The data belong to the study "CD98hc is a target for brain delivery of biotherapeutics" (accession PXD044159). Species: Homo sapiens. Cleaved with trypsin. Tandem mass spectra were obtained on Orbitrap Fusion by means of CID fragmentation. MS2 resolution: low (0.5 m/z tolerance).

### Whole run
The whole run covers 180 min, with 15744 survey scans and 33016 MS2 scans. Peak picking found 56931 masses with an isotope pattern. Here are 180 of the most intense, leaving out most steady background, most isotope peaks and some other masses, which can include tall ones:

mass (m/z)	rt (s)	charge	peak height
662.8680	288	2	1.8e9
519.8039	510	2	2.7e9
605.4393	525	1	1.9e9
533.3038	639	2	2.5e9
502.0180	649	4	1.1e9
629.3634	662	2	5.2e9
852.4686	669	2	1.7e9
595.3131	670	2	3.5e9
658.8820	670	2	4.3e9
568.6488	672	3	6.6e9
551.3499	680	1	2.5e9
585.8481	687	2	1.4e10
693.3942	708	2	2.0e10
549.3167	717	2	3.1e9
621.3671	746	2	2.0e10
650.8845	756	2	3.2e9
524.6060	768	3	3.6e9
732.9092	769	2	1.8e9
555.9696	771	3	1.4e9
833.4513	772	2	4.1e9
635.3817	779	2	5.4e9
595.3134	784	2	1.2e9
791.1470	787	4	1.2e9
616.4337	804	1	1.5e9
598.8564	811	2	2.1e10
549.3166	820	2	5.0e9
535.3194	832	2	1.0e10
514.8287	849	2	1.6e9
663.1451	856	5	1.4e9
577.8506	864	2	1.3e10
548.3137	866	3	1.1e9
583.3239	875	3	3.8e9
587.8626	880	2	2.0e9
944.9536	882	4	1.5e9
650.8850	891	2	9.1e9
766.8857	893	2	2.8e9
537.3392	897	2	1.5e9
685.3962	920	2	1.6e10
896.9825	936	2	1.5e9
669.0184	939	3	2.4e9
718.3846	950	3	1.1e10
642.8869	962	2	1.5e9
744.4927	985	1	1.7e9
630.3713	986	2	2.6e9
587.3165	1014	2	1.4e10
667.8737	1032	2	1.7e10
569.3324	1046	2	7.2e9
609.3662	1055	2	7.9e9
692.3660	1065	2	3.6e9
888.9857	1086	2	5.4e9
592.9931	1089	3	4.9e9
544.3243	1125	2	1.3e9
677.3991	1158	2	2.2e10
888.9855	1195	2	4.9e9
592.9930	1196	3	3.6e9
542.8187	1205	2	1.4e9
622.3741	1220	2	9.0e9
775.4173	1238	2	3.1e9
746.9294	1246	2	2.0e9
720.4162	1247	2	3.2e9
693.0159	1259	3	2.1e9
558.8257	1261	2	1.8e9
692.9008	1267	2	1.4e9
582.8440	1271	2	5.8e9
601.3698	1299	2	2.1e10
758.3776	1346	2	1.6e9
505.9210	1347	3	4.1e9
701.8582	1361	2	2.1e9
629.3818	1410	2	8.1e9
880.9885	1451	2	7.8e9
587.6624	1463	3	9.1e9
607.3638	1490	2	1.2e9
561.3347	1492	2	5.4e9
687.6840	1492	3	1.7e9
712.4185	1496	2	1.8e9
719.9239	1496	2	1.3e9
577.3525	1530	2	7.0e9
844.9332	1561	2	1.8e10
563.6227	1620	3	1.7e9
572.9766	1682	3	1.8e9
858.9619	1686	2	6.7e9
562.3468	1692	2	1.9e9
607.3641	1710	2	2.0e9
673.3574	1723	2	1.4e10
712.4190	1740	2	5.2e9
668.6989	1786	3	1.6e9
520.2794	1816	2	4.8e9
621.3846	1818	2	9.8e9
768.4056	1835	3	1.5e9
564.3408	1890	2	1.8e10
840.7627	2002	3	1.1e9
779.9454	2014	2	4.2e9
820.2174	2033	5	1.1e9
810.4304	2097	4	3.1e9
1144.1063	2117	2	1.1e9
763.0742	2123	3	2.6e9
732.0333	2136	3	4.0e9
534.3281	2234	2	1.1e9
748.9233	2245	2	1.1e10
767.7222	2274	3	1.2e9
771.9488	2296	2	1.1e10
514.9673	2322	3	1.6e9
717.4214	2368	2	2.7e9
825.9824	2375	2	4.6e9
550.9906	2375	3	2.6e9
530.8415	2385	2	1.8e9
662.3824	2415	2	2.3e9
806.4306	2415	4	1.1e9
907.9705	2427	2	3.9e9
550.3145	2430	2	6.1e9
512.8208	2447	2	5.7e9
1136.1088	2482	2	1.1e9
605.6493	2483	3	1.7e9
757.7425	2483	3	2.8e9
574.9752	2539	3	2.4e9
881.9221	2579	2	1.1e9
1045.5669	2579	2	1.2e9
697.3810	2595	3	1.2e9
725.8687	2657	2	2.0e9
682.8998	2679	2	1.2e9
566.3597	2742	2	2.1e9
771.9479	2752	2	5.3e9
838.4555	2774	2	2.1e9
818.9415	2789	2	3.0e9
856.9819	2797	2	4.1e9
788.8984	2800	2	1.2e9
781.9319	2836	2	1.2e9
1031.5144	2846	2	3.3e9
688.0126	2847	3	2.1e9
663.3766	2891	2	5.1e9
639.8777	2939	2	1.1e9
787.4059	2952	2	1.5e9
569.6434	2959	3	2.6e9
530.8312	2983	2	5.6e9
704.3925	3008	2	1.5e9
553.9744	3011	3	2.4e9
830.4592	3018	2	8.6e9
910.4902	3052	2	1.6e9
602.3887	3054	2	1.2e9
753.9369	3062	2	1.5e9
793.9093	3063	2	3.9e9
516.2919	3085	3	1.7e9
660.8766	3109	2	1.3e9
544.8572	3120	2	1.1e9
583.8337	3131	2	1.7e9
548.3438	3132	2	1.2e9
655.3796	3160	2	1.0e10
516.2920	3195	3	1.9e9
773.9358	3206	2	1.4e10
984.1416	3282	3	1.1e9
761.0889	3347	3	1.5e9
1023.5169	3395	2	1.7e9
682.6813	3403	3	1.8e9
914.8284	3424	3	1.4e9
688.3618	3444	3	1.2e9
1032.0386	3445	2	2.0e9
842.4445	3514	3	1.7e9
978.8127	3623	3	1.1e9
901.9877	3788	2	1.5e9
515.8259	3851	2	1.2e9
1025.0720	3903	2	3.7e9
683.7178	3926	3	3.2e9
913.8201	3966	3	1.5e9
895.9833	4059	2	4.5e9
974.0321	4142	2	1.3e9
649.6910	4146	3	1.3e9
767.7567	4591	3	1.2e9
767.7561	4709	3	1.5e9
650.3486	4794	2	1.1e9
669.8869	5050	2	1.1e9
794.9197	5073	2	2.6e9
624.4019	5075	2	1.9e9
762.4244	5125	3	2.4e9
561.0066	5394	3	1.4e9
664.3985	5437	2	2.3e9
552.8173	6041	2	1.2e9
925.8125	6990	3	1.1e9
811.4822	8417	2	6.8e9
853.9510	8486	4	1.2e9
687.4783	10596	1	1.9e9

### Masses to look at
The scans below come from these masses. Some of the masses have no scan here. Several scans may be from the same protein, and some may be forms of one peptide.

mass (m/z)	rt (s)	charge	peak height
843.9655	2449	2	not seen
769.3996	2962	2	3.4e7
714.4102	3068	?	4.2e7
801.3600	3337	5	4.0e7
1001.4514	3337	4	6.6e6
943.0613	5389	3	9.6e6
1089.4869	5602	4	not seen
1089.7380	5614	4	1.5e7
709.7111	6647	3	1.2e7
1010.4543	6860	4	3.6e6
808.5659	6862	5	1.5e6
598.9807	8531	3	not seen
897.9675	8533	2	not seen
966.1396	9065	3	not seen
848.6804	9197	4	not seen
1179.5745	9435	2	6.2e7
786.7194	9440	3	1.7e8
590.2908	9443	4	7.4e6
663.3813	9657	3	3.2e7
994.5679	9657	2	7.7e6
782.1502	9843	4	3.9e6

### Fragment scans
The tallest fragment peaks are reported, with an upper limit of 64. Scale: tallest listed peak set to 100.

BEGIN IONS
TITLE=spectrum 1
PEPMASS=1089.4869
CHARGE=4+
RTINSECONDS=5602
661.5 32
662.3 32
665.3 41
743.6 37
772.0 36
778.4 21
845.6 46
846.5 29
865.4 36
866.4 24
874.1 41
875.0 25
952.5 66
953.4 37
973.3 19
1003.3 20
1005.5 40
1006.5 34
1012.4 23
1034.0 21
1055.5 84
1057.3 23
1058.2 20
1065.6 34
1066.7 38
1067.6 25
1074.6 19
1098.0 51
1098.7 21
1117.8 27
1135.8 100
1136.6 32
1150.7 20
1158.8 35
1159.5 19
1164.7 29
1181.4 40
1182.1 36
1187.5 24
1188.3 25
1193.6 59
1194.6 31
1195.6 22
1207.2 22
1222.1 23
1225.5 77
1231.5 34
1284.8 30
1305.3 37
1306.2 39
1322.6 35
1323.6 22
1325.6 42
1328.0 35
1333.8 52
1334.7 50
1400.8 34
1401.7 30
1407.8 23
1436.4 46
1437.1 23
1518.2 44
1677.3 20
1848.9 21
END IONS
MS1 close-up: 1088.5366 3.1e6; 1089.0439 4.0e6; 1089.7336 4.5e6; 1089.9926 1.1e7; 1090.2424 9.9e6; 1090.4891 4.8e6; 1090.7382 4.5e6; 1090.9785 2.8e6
Sequences that fit:
  [TMT6plex]-RC[Carbamidomethyl]DLC[Carbamidomethyl]APGYYGFGPTGC[Carbamidomethyl]QAC[Carbamidomethyl]QC[Carbamidomethyl]SHEGALSSLC[Carbamidomethyl]EK[TMT6plex] - very strong, 99%
From: Laminin subunit beta-2 (LAMB2, P55268)
Explained peaks:
  665.3 y3
  743.6 b10²⁺
  772.0 b11²⁺
  778.4 y4
  845.6 b12²⁺
  865.4 y5
  866.4 y5 iso1
  874.1 b13²⁺
  952.5 y6
  953.4 y6 iso1
  973.3 b15²⁺
  1005.5 b6
  1034.0 y16²⁺
  1065.6 y7
  1074.6 a7
  1098.0 y17²⁺
  1117.8 y28³⁺
  1136.6 y8
  1159.5 b8
  1181.4 b19²⁺
  1193.6 y9
  1194.6 y9 iso1
  1305.3 y21²⁺
  1322.6 y10 or b9
  1333.8 y22²⁺

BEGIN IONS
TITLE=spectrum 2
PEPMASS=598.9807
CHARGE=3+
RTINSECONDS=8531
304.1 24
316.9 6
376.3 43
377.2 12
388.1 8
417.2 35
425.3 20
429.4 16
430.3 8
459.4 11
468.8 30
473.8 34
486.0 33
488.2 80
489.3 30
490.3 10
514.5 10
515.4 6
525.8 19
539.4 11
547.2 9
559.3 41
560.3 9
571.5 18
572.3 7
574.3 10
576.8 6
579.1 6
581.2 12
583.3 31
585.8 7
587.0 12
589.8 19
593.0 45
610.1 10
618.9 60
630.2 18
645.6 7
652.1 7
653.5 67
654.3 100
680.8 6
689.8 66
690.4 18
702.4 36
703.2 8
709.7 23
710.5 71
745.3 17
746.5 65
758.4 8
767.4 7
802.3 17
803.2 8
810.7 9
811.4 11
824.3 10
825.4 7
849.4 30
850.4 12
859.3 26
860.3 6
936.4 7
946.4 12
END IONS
Sequences that fit:
  [TMT6plex]-VLEMFSGGDAAALER - very strong, 99%
From: Laminin subunit beta-2 (LAMB2, P55268)
Explained peaks:
  304.1 y2
  417.2 y3
  473.8 y10²⁺
  488.2 y4
  489.3 y4 iso1
  525.8 b8²⁺
  547.2 y11²⁺
  559.3 y5
  560.3 y5 iso1
  574.3 b9-H2O²⁺
  583.3 b9²⁺
  593.0 prec-H2O³⁺
  618.9 b10²⁺
  630.2 y6
  654.3 b11²⁺
  680.8 b12-H2O²⁺
  689.8 b12²⁺
  702.4 b4
  703.2 b4 iso1
  745.3 y7
  746.5 b13²⁺
  802.3 y8
  803.2 y8 iso1
  849.4 b5
  850.4 b5 iso1
  859.3 y9
  860.3 y9 iso1
  936.4 b6
  946.4 y10

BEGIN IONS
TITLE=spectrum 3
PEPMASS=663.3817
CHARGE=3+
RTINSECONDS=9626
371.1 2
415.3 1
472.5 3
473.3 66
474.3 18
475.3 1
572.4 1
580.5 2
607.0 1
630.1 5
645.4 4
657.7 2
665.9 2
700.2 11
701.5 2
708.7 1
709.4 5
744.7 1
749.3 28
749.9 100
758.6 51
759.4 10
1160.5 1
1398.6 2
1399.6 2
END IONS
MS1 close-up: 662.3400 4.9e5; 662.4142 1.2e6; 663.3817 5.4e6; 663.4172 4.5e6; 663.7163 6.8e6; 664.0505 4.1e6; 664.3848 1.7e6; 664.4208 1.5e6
Sequences that fit:
  LQEGQTLEFLVASVPK[TMT6plex] - strong, 90%
From: Laminin subunit beta-2 (LAMB2, P55268)
Explained peaks:
  473.3 y2
  474.3 y2 iso1
  572.4 y3
  630.1 b11²⁺
  700.2 b13-H2O²⁺
  709.4 b13²⁺
  749.3 b14-H2O²⁺
  758.6 b14²⁺

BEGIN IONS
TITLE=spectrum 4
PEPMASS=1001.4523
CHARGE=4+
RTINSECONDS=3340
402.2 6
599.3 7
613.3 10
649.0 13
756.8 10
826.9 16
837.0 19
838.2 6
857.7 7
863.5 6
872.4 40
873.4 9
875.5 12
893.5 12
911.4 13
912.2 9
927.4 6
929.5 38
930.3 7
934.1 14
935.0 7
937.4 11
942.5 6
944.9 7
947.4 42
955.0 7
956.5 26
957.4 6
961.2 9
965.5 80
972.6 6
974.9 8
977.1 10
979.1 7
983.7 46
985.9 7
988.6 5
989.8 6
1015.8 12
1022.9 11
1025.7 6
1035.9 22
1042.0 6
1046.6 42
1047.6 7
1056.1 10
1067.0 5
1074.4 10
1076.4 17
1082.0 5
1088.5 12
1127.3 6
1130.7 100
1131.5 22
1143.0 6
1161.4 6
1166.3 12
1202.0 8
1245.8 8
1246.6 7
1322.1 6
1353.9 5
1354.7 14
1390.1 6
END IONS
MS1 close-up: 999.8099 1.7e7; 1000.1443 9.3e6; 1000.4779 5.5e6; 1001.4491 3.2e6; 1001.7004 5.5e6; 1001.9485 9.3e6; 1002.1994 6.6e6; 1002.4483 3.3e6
Sequences that fit:
  [TMT6plex]-GNC[Carbamidomethyl]FC[Carbamidomethyl]YGHASEC[Carbamidomethyl]APAPGAPAHAEGMVHGAC[Carbamidomethyl]IC[Carbamidomethyl]K[TMT6plex] - strong, 90%
From: Laminin subunit beta-2 (LAMB2, P55268)
Explained peaks:
  613.3 b8²⁺
  756.8 b11²⁺
  837.0 b12²⁺
  872.4 b13²⁺
  934.1 y15²⁺
  937.4 y6
  956.5 b15²⁺
  972.6 y26³⁺
  1022.9 b27³⁺
  1046.6 y18²⁺
  1074.4 y7
  1082.0 y19²⁺
  1088.5 b7
  1130.7 y20²⁺
  1166.3 y21²⁺

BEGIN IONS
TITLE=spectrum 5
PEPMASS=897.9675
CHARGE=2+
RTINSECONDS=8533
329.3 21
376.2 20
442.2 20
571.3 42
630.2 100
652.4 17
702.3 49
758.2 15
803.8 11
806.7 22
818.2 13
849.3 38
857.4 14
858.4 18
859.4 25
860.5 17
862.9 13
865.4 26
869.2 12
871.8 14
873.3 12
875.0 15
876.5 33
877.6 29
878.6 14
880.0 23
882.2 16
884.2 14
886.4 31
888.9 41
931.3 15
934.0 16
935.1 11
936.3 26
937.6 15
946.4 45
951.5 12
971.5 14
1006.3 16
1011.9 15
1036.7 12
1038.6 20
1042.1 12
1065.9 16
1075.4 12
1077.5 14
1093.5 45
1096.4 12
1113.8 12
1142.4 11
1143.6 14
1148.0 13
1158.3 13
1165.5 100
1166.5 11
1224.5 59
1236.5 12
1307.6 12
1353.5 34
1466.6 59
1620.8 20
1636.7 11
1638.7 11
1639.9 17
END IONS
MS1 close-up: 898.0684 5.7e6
The same neutral mass as scan 2, in a different charge state and at about the same time. Shared peaks include scan 2's b4, b5, b6, y6, y9 and y10.
Sequences that fit:
  [TMT6plex]-VLEMFSGGDAAALER - very strong, 99%
From: Laminin subunit beta-2 (LAMB2, P55268)
Explained peaks:
  329.3 b1
  442.2 b2
  571.3 b3
  630.2 y6
  702.3 b4
  849.3 b5
  859.4 y9
  860.5 y9 iso1
  888.9 prec-H2O²⁺
  936.3 b6
  946.4 y10
  1075.4 y11-H2O
  1093.5 y11
  1165.5 b9
  1166.5 b9 iso1
  1224.5 y12
  1236.5 b10
  1307.6 b11
  1353.5 y13
  1466.6 y14
  1620.8 b14

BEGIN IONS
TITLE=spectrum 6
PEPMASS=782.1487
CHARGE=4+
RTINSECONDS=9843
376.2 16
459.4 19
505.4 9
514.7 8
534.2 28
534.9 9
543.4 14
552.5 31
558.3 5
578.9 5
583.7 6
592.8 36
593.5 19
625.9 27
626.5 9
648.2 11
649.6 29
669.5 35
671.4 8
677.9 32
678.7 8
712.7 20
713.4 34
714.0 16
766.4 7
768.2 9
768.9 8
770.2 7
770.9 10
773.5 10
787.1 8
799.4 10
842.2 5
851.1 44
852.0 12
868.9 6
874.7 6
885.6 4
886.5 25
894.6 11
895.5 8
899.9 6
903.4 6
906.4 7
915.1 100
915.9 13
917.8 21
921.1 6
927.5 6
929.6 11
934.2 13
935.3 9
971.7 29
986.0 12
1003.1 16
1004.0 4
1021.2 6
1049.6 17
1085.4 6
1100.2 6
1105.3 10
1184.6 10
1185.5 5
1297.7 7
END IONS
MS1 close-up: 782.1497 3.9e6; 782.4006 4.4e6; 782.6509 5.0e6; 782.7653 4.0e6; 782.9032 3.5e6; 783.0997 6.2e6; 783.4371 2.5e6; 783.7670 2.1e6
Sequences that fit:
  [TMT6plex]-AQELQQTGVLGAFESSFWHM[Oxidation]QEK[TMT6plex] - very strong, 99%
From: Laminin subunit beta-2 (LAMB2, P55268)
Explained peaks:
  376.2 y1
  459.4 y5²⁺
  505.4 y2
  552.5 y6²⁺
  558.3 b3
  592.8 b9²⁺
  625.9 y7²⁺
  648.2 y14³⁺
  649.6 b10²⁺
  671.4 b4
  677.9 b11²⁺
  713.4 b12²⁺
  787.1 b13²⁺
  799.4 b5
  851.1 y11²⁺
  886.5 y12²⁺
  899.9 y21³⁺
  915.1 y13²⁺
  927.5 b6
  929.6 b16-H2O²⁺
  971.7 y14²⁺
  1003.1 b17-H2O²⁺
  1021.2 y15²⁺
  1049.6 y16²⁺
  1100.2 y17²⁺
  1105.3 b18²⁺
  1184.6 b9
  1185.5 b9 iso1
  1297.7 b10

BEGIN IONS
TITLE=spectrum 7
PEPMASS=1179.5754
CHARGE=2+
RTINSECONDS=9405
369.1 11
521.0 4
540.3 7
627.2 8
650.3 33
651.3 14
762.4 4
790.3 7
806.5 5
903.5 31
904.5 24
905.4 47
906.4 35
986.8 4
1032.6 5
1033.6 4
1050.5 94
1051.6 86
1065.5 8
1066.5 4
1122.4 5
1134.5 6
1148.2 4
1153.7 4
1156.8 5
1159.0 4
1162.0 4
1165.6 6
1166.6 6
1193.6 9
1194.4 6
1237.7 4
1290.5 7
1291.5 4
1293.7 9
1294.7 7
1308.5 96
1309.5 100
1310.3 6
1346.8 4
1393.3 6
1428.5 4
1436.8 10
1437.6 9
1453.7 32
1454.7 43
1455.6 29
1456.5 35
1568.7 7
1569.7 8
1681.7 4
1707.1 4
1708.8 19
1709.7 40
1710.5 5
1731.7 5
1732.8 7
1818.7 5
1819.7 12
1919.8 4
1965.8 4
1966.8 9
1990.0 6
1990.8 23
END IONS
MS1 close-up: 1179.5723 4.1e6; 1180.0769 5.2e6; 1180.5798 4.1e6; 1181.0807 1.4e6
Sequences that fit:
  [TMT6plex]-YFSYDC[Carbamidomethyl]GADFPGVPLAPPR - very strong, 99%
From: Laminin subunit beta-2 (LAMB2, P55268)
Explained peaks:
  369.1 y3
  540.3 b2
  627.2 b3
  650.3 y6
  651.3 y6 iso1
  762.4 a4
  790.3 b4
  806.5 y8
  903.5 y9
  905.4 b5
  1032.6 y10-H2O
  1050.5 y10
  1065.5 b6
  1066.5 b6 iso1
  1122.4 b7
  1193.6 b8
  1194.4 b8 iso1
  1290.5 b9-H2O
  1291.5 b9-H2O iso1
  1293.7 y13
  1294.7 y13 iso1
  1308.5 b9
  1436.8 y14-NH3
  1437.6 y14-NH3 iso1
  1453.7 y14
  1568.7 y15
  1708.8 b13
  1731.7 y16
  1818.7 y17
  1965.8 y18
  1990.0 b16

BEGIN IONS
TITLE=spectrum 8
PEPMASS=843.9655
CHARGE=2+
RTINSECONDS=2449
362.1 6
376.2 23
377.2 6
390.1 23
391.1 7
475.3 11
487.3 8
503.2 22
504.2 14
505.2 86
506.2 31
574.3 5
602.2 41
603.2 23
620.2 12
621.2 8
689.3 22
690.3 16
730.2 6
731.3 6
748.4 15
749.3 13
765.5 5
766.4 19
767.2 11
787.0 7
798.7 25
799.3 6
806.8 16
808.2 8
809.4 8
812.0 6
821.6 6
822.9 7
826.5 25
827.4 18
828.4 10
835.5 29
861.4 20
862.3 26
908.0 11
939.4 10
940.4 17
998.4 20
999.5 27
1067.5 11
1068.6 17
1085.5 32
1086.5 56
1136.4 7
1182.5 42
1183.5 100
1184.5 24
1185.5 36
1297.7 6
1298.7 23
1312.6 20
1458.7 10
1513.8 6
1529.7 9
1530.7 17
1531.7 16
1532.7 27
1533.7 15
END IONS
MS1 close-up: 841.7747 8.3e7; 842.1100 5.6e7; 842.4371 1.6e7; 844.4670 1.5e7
Sequences that fit:
  [TMT6plex]-C[Carbamidomethyl]IVSHLQDEK[TMT6plex] - very strong, 99%
From: Laminin subunit beta-2 (LAMB2, P55268)
Explained peaks:
  362.1 a1
  376.2 y1
  377.2 y1 iso1
  390.1 b1
  391.1 b1 iso1
  475.3 a2
  487.3 y2-H2O
  503.2 b2
  505.2 y2
  506.2 y2 iso1
  574.3 a3
  602.2 b3
  620.2 y3
  689.3 b4
  730.2 y4-H2O
  731.3 y4-NH3
  748.4 y4
  826.5 b5
  861.4 y5
  939.4 b6
  998.4 y6
  1067.5 b7
  1068.6 y7-NH3
  1085.5 y7
  1182.5 b8
  1297.7 y9

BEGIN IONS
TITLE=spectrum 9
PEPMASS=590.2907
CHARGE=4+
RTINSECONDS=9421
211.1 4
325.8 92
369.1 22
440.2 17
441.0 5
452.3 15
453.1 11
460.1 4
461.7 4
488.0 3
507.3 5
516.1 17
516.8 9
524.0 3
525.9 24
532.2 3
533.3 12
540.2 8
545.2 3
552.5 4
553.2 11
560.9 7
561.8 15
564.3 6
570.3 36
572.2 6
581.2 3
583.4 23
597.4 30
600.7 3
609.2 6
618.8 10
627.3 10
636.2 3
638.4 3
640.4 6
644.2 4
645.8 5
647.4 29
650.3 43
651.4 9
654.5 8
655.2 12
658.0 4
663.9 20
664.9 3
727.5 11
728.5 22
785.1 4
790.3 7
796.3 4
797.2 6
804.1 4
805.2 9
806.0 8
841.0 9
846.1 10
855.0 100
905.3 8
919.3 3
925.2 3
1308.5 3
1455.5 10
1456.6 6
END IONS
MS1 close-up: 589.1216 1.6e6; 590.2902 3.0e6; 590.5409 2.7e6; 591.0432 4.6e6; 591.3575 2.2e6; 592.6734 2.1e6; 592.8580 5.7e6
The same neutral mass as scan 7, in a different charge state and at about the same time. The peaks in common include scan 7's b2, b3, b4, b5, b9, y3 and y6.
Sequences that fit:
  [TMT6plex]-YFSYDC[Carbamidomethyl]GADFPGVPLAPPR - very strong, 99%
From: Laminin subunit beta-2 (LAMB2, P55268)
Explained peaks:
  325.8 y6²⁺
  369.1 y3
  440.2 y4
  452.3 y9²⁺
  525.9 y10²⁺
  533.3 b6²⁺
  540.2 b2
  553.2 y5
  561.8 b7²⁺
  583.4 y11²⁺
  597.4 b8²⁺
  609.2 b3-H2O
  618.8 y12²⁺
  627.3 b3
  638.4 y13-H2O²⁺
  645.8 b9-H2O²⁺
  647.4 y13²⁺
  650.3 y6
  651.4 y6 iso1
  655.2 b9²⁺
  727.5 y14²⁺
  728.5 b10²⁺
  785.1 y15²⁺
  790.3 b4
  796.3 b12-H2O²⁺
  805.2 b12²⁺
  846.1 b13-H2O²⁺
  855.0 b13²⁺
  905.3 b5
  1308.5 b9
  1455.5 b10
  1456.6 b10 iso1

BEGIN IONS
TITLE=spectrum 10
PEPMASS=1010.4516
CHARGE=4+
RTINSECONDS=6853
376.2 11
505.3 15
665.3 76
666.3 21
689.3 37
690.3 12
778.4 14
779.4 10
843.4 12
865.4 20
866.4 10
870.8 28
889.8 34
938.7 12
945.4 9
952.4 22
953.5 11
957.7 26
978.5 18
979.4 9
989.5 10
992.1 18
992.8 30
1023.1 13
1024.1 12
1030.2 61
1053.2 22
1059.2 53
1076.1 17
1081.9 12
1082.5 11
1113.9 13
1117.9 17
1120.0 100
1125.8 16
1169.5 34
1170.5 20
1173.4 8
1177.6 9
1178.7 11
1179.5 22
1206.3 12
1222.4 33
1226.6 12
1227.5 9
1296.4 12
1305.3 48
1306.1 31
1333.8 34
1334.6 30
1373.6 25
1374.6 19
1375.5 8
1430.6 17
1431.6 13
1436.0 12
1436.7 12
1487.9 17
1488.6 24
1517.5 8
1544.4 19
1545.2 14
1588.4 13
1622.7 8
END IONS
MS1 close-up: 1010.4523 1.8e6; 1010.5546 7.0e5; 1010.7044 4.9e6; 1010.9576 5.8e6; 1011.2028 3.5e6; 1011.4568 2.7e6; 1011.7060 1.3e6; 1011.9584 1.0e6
Compared with scan 1, the neutral mass is about 316.14 Da lighter. Shared peaks include that scan's y3, y4, y5, y6, y21²⁺ and y22²⁺. Shifted by that mass, divided by the ion's charge: that scan's b6 to 689.3 (b4 here), b8 to 843.4 (b6 here), b19²⁺ to 1023.1 (b17²⁺ here).
Sequences that fit:
  [TMT6plex]-DLC[Carbamidomethyl]APGYYGFGPTGC[Carbamidomethyl]QAC[Carbamidomethyl]QC[Carbamidomethyl]SHEGALSSLC[Carbamidomethyl]EK[TMT6plex] - very strong, 99%
From: Laminin subunit beta-2 (LAMB2, P55268)
Explained peaks:
  376.2 y1
  505.3 y2
  665.3 y3
  666.3 y3 iso1
  689.3 b4
  690.3 b4 iso1
  778.4 y4
  843.4 b6
  865.4 y5
  866.4 y5 iso1
  889.8 y22³⁺
  952.4 y6
  953.5 y6 iso1
  957.7 y24³⁺
  978.5 a7 or b16-H2O²⁺
  1023.1 b17²⁺
  1169.5 b8
  1170.5 b8 iso1
  1177.6 y18²⁺
  1206.3 y19²⁺
  1226.6 b9
  1227.5 b9 iso1
  1305.3 y21²⁺
  1333.8 y22²⁺
  1373.6 b10
  1374.6 b10 iso1
  1430.6 b11
  1431.6 b11 iso1
  1436.0 y24²⁺
  1487.9 b25²⁺
  1517.5 y25²⁺
  1544.4 b26²⁺

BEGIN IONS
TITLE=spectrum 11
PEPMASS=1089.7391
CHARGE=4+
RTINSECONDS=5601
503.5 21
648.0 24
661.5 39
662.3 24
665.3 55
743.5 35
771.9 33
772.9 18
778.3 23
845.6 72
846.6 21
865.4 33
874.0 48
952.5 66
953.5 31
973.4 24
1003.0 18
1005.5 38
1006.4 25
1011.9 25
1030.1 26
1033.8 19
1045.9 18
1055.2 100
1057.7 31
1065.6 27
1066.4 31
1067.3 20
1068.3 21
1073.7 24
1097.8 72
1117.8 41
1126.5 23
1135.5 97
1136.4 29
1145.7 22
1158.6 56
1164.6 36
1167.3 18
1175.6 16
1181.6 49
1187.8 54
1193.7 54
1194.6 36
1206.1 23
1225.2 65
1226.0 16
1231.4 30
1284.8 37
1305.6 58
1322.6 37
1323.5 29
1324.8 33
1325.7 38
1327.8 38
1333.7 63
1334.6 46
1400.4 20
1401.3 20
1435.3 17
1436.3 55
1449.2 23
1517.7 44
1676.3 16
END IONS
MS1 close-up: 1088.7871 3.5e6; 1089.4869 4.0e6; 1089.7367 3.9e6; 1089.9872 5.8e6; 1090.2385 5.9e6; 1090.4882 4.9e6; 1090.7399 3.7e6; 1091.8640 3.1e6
Sequences that fit:
  [TMT6plex]-RC[Carbamidomethyl]DLC[Carbamidomethyl]APGYYGFGPTGC[Carbamidomethyl]QAC[Carbamidomethyl]QC[Carbamidomethyl]SHEGALSSLC[Carbamidomethyl]EK[TMT6plex] picked at isotope +1 - moderate, 70%
  [TMT6plex]-RC[Carbamidomethyl]DLC[Carbamidomethyl]APGYYGFGPTGC[Carbamidomethyl]Q[Deamidated]AC[Carbamidomethyl]QC[Carbamidomethyl]SHEGALSSLC[Carbamidomethyl]EK[TMT6plex] - very weak, 10%
From: Laminin subunit beta-2 (LAMB2, P55268), if the peptide is right
Explained peaks (best match):
  503.5 b6²⁺
  665.3 y3
  743.5 b10²⁺
  771.9 b11²⁺
  778.3 y4
  845.6 b12²⁺
  865.4 y5
  874.0 b13²⁺
  952.5 y6
  953.5 y6 iso1
  1005.5 b6
  1006.4 b6 iso1
  1011.9 y25³⁺ or b24³⁺
  1033.8 y16²⁺
  1055.2 b25³⁺
  1065.6 y7
  1066.4 y26³⁺
  1097.8 y17²⁺ or b27³⁺
  1117.8 y28³⁺
  1145.7 b18²⁺
  1175.6 y9-H2O
  1193.7 y9
  1194.6 y9 iso1
  1206.1 y19²⁺
  1322.6 b9 or y10
  1333.7 y22²⁺

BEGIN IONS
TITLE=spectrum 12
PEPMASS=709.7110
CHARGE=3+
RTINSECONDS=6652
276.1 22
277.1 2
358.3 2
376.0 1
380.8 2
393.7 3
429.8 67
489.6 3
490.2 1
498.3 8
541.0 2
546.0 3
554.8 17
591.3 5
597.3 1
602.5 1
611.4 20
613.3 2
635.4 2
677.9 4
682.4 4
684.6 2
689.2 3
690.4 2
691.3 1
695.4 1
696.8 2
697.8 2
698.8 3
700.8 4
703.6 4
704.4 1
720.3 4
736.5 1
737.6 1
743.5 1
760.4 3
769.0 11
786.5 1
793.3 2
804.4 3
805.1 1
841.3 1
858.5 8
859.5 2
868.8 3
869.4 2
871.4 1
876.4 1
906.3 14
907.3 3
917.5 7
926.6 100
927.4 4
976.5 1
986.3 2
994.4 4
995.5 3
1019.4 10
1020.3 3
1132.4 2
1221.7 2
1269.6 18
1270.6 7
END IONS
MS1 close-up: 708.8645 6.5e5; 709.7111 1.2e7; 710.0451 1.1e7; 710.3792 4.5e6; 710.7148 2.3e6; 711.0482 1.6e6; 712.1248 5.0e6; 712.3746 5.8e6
Sequences that fit:
  [TMT6plex]-RPFLDHLIWEAEDTR - very strong, 99%
From: Laminin subunit beta-2 (LAMB2, P55268)
Explained peaks:
  276.1 y2
  358.3 a1
  429.8 b5²⁺
  498.3 b6²⁺
  554.8 b7²⁺
  591.3 y5
  611.4 b8²⁺
  613.3 b3-NH3
  720.3 y6
  769.0 b10²⁺
  804.4 b11²⁺
  858.5 b5
  859.5 b5 iso1
  869.4 b12²⁺
  906.3 y7
  907.3 y7 iso1
  917.5 b13-H2O²⁺
  926.6 b13²⁺
  995.5 b6
  1019.4 y8
  1020.3 y8 iso1
  1132.4 y9
  1221.7 b8
  1269.6 y10
  1270.6 y10 iso1

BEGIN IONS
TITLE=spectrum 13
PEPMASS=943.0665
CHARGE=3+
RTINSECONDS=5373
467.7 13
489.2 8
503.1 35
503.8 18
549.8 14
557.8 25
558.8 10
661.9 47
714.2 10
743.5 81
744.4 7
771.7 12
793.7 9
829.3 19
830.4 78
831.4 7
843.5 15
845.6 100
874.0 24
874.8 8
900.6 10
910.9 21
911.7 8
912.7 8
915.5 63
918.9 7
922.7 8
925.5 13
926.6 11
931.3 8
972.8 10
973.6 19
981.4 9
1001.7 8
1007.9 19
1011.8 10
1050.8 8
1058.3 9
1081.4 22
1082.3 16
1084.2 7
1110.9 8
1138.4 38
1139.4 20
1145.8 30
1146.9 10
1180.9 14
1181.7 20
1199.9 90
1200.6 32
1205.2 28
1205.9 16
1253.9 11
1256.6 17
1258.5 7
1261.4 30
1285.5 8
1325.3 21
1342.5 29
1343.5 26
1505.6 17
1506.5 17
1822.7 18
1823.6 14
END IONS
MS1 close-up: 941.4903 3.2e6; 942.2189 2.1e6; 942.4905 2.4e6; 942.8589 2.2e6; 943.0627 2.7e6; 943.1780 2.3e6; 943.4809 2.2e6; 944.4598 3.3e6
Relative to scan 1, this peptide measures about 1527.74 Da lighter. Shared peaks include scan 1's b10²⁺, b11²⁺, b12²⁺ and b13²⁺.
Sequences that fit:
  [TMT6plex]-RC[Carbamidomethyl]DLC[Carbamidomethyl]APGYYGFGPTGC[Carbamidomethyl]QAC[Carbamidomethyl]QC[Carbamidomethyl] - very strong, 99%
From: Laminin subunit beta-2 (LAMB2, P55268)
Explained peaks:
  467.7 b5²⁺
  503.1 b6²⁺
  661.9 b9²⁺
  743.5 b10²⁺
  771.7 b11²⁺
  845.6 b12²⁺
  874.0 b13²⁺
  922.7 b14²⁺
  972.8 b15²⁺
  1001.7 b16²⁺
  1081.4 y9
  1082.3 y9 iso1
  1138.4 y10
  1139.4 y10 iso1
  1145.8 b18²⁺
  1180.9 b19²⁺
  1261.4 b20²⁺
  1285.5 y11
  1325.3 b21²⁺
  1342.5 y12
  1343.5 y12 iso1
  1505.6 y13
  1506.5 y13 iso1
  1822.7 y16
  1823.6 y16 iso1

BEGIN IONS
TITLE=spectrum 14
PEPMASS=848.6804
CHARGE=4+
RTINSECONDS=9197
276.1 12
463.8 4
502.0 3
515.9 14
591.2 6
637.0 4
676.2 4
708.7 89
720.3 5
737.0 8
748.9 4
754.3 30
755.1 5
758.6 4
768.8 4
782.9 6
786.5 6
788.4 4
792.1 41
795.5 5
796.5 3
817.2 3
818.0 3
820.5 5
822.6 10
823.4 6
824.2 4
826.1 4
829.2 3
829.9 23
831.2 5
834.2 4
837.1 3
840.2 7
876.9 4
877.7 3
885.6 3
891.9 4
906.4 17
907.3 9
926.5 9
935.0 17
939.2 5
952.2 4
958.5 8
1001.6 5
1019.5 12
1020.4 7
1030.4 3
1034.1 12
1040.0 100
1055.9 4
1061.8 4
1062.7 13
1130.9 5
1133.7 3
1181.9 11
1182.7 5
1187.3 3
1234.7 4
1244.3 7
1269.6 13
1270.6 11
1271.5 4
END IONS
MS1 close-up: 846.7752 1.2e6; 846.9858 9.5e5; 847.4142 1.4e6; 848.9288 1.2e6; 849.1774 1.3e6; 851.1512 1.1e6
Against scan 12, this peptide measures about 1264.58 Da heavier. Shared peaks include that scan's y2, y5, y6, y7, y8 and y10. Shifted by that mass, divided by the ion's charge: that scan's b7²⁺ to 1187.3 (b17²⁺ here).
Sequences that fit:
  [TMT6plex]-RC[Carbamidomethyl]EQVQPGYFRPFLDHLIWEAEDTR - very strong, 99%
From: Laminin subunit beta-2 (LAMB2, P55268)
Explained peaks:
  276.1 y2
  515.9 b6²⁺
  591.2 y5
  708.7 b15³⁺
  720.3 y6
  737.0 y17³⁺
  754.3 b16³⁺
  792.1 b17³⁺
  822.6 y13²⁺
  906.4 y7
  907.3 y7 iso1
  1019.5 y8
  1020.4 y8 iso1
  1030.4 b6
  1181.9 y19²⁺
  1187.3 b17²⁺
  1269.6 y10
  1270.6 y10 iso1

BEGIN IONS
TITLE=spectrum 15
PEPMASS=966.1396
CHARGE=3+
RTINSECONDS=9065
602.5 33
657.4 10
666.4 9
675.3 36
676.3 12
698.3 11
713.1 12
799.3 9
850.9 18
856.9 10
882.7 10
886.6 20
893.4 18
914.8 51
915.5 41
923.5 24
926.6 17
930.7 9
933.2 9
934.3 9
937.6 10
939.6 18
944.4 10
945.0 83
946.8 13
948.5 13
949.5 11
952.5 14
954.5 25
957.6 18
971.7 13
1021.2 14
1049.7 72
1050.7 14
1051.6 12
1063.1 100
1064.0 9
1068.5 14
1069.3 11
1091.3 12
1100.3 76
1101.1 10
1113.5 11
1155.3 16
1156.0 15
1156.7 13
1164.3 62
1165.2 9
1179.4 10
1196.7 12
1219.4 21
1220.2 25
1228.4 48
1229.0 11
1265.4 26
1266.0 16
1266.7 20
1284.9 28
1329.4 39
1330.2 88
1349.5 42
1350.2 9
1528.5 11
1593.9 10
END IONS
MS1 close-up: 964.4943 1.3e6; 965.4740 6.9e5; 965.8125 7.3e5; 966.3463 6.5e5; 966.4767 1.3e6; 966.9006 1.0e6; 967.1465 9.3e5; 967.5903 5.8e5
Compared with scan 6, this peptide measures about 229.17 Da lighter. Shared peaks include that scan's y11²⁺, y12²⁺, y13²⁺, y14²⁺, y15²⁺, y16²⁺ and y17²⁺. Shifted by that mass: that scan's b6 to 698.3, b10 to 1068.5.
Sequences that fit:
  AQELQQTGVLGAFESSFWHM[Oxidation]QEK[TMT6plex] - very strong, 98%
From: Laminin subunit beta-2 (LAMB2, P55268)
Explained peaks:
  698.3 b6
  713.1 y9²⁺
  799.3 b7
  850.9 y11²⁺
  886.6 y12²⁺
  914.8 y13²⁺
  971.7 y14²⁺
  1021.2 y15²⁺
  1049.7 y16²⁺
  1068.5 b10
  1100.3 y17²⁺
  1164.3 y18²⁺
  1196.7 b12 or b21²⁺
  1228.4 y19²⁺
  1284.9 y20²⁺
  1349.5 y21²⁺

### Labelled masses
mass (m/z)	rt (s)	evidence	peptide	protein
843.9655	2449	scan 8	[TMT6plex]-C[Carbamidomethyl]IVSHLQDEK[TMT6plex]	LAMB2
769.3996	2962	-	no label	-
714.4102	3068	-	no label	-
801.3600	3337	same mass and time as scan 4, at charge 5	[TMT6plex]-GNC[Carbamidomethyl]FC[Carbamidomethyl]YGHASEC[Carbamidomethyl]APAPGAPAHAEGMVHGAC[Carbamidomethyl]IC[Carbamidomethyl]K[TMT6plex]	LAMB2
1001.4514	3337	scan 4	[TMT6plex]-GNC[Carbamidomethyl]FC[Carbamidomethyl]YGHASEC[Carbamidomethyl]APAPGAPAHAEGMVHGAC[Carbamidomethyl]IC[Carbamidomethyl]K[TMT6plex]	LAMB2
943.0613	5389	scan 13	[TMT6plex]-RC[Carbamidomethyl]DLC[Carbamidomethyl]APGYYGFGPTGC[Carbamidomethyl]QAC[Carbamidomethyl]QC[Carbamidomethyl]	LAMB2
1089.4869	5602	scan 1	[TMT6plex]-RC[Carbamidomethyl]DLC[Carbamidomethyl]APGYYGFGPTGC[Carbamidomethyl]QAC[Carbamidomethyl]QC[Carbamidomethyl]SHEGALSSLC[Carbamidomethyl]EK[TMT6plex]	LAMB2
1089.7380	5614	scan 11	[TMT6plex]-RC[Carbamidomethyl]DLC[Carbamidomethyl]APGYYGFGPTGC[Carbamidomethyl]QAC[Carbamidomethyl]QC[Carbamidomethyl]SHEGALSSLC[Carbamidomethyl]EK[TMT6plex] picked at isotope +1 (uncertain)	LAMB2, if the peptide is right
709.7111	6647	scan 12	[TMT6plex]-RPFLDHLIWEAEDTR	LAMB2
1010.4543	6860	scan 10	[TMT6plex]-DLC[Carbamidomethyl]APGYYGFGPTGC[Carbamidomethyl]QAC[Carbamidomethyl]QC[Carbamidomethyl]SHEGALSSLC[Carbamidomethyl]EK[TMT6plex]	LAMB2
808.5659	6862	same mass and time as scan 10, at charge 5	[TMT6plex]-DLC[Carbamidomethyl]APGYYGFGPTGC[Carbamidomethyl]QAC[Carbamidomethyl]QC[Carbamidomethyl]SHEGALSSLC[Carbamidomethyl]EK[TMT6plex]	LAMB2
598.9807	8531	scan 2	[TMT6plex]-VLEMFSGGDAAALER	LAMB2
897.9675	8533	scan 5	[TMT6plex]-VLEMFSGGDAAALER	LAMB2
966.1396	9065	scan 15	AQELQQTGVLGAFESSFWHM[Oxidation]QEK[TMT6plex]	LAMB2
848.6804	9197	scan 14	[TMT6plex]-RC[Carbamidomethyl]EQVQPGYFRPFLDHLIWEAEDTR	LAMB2
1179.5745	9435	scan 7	[TMT6plex]-YFSYDC[Carbamidomethyl]GADFPGVPLAPPR	LAMB2
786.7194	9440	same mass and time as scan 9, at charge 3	[TMT6plex]-YFSYDC[Carbamidomethyl]GADFPGVPLAPPR	LAMB2
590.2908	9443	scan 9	[TMT6plex]-YFSYDC[Carbamidomethyl]GADFPGVPLAPPR	LAMB2
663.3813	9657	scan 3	LQEGQTLEFLVASVPK[TMT6plex]	LAMB2
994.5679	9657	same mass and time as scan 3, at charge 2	LQEGQTLEFLVASVPK[TMT6plex]	LAMB2
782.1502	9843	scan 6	[TMT6plex]-AQELQQTGVLGAFESSFWHM[Oxidation]QEK[TMT6plex]	LAMB2

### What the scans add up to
- Scans 1, 2, 3, 4, 5, 6, 7, 8, 9, 10, 12, 13, 14 and 15: 11 peptides of Laminin subunit beta-2 (LAMB2, P55268). These scans cover residues 77-86, 177-195, 281-313, 551-575, 602-617, 726-740, 812-845 and 1215-1237 of its 1798 residues. Scan 11 may belong here too.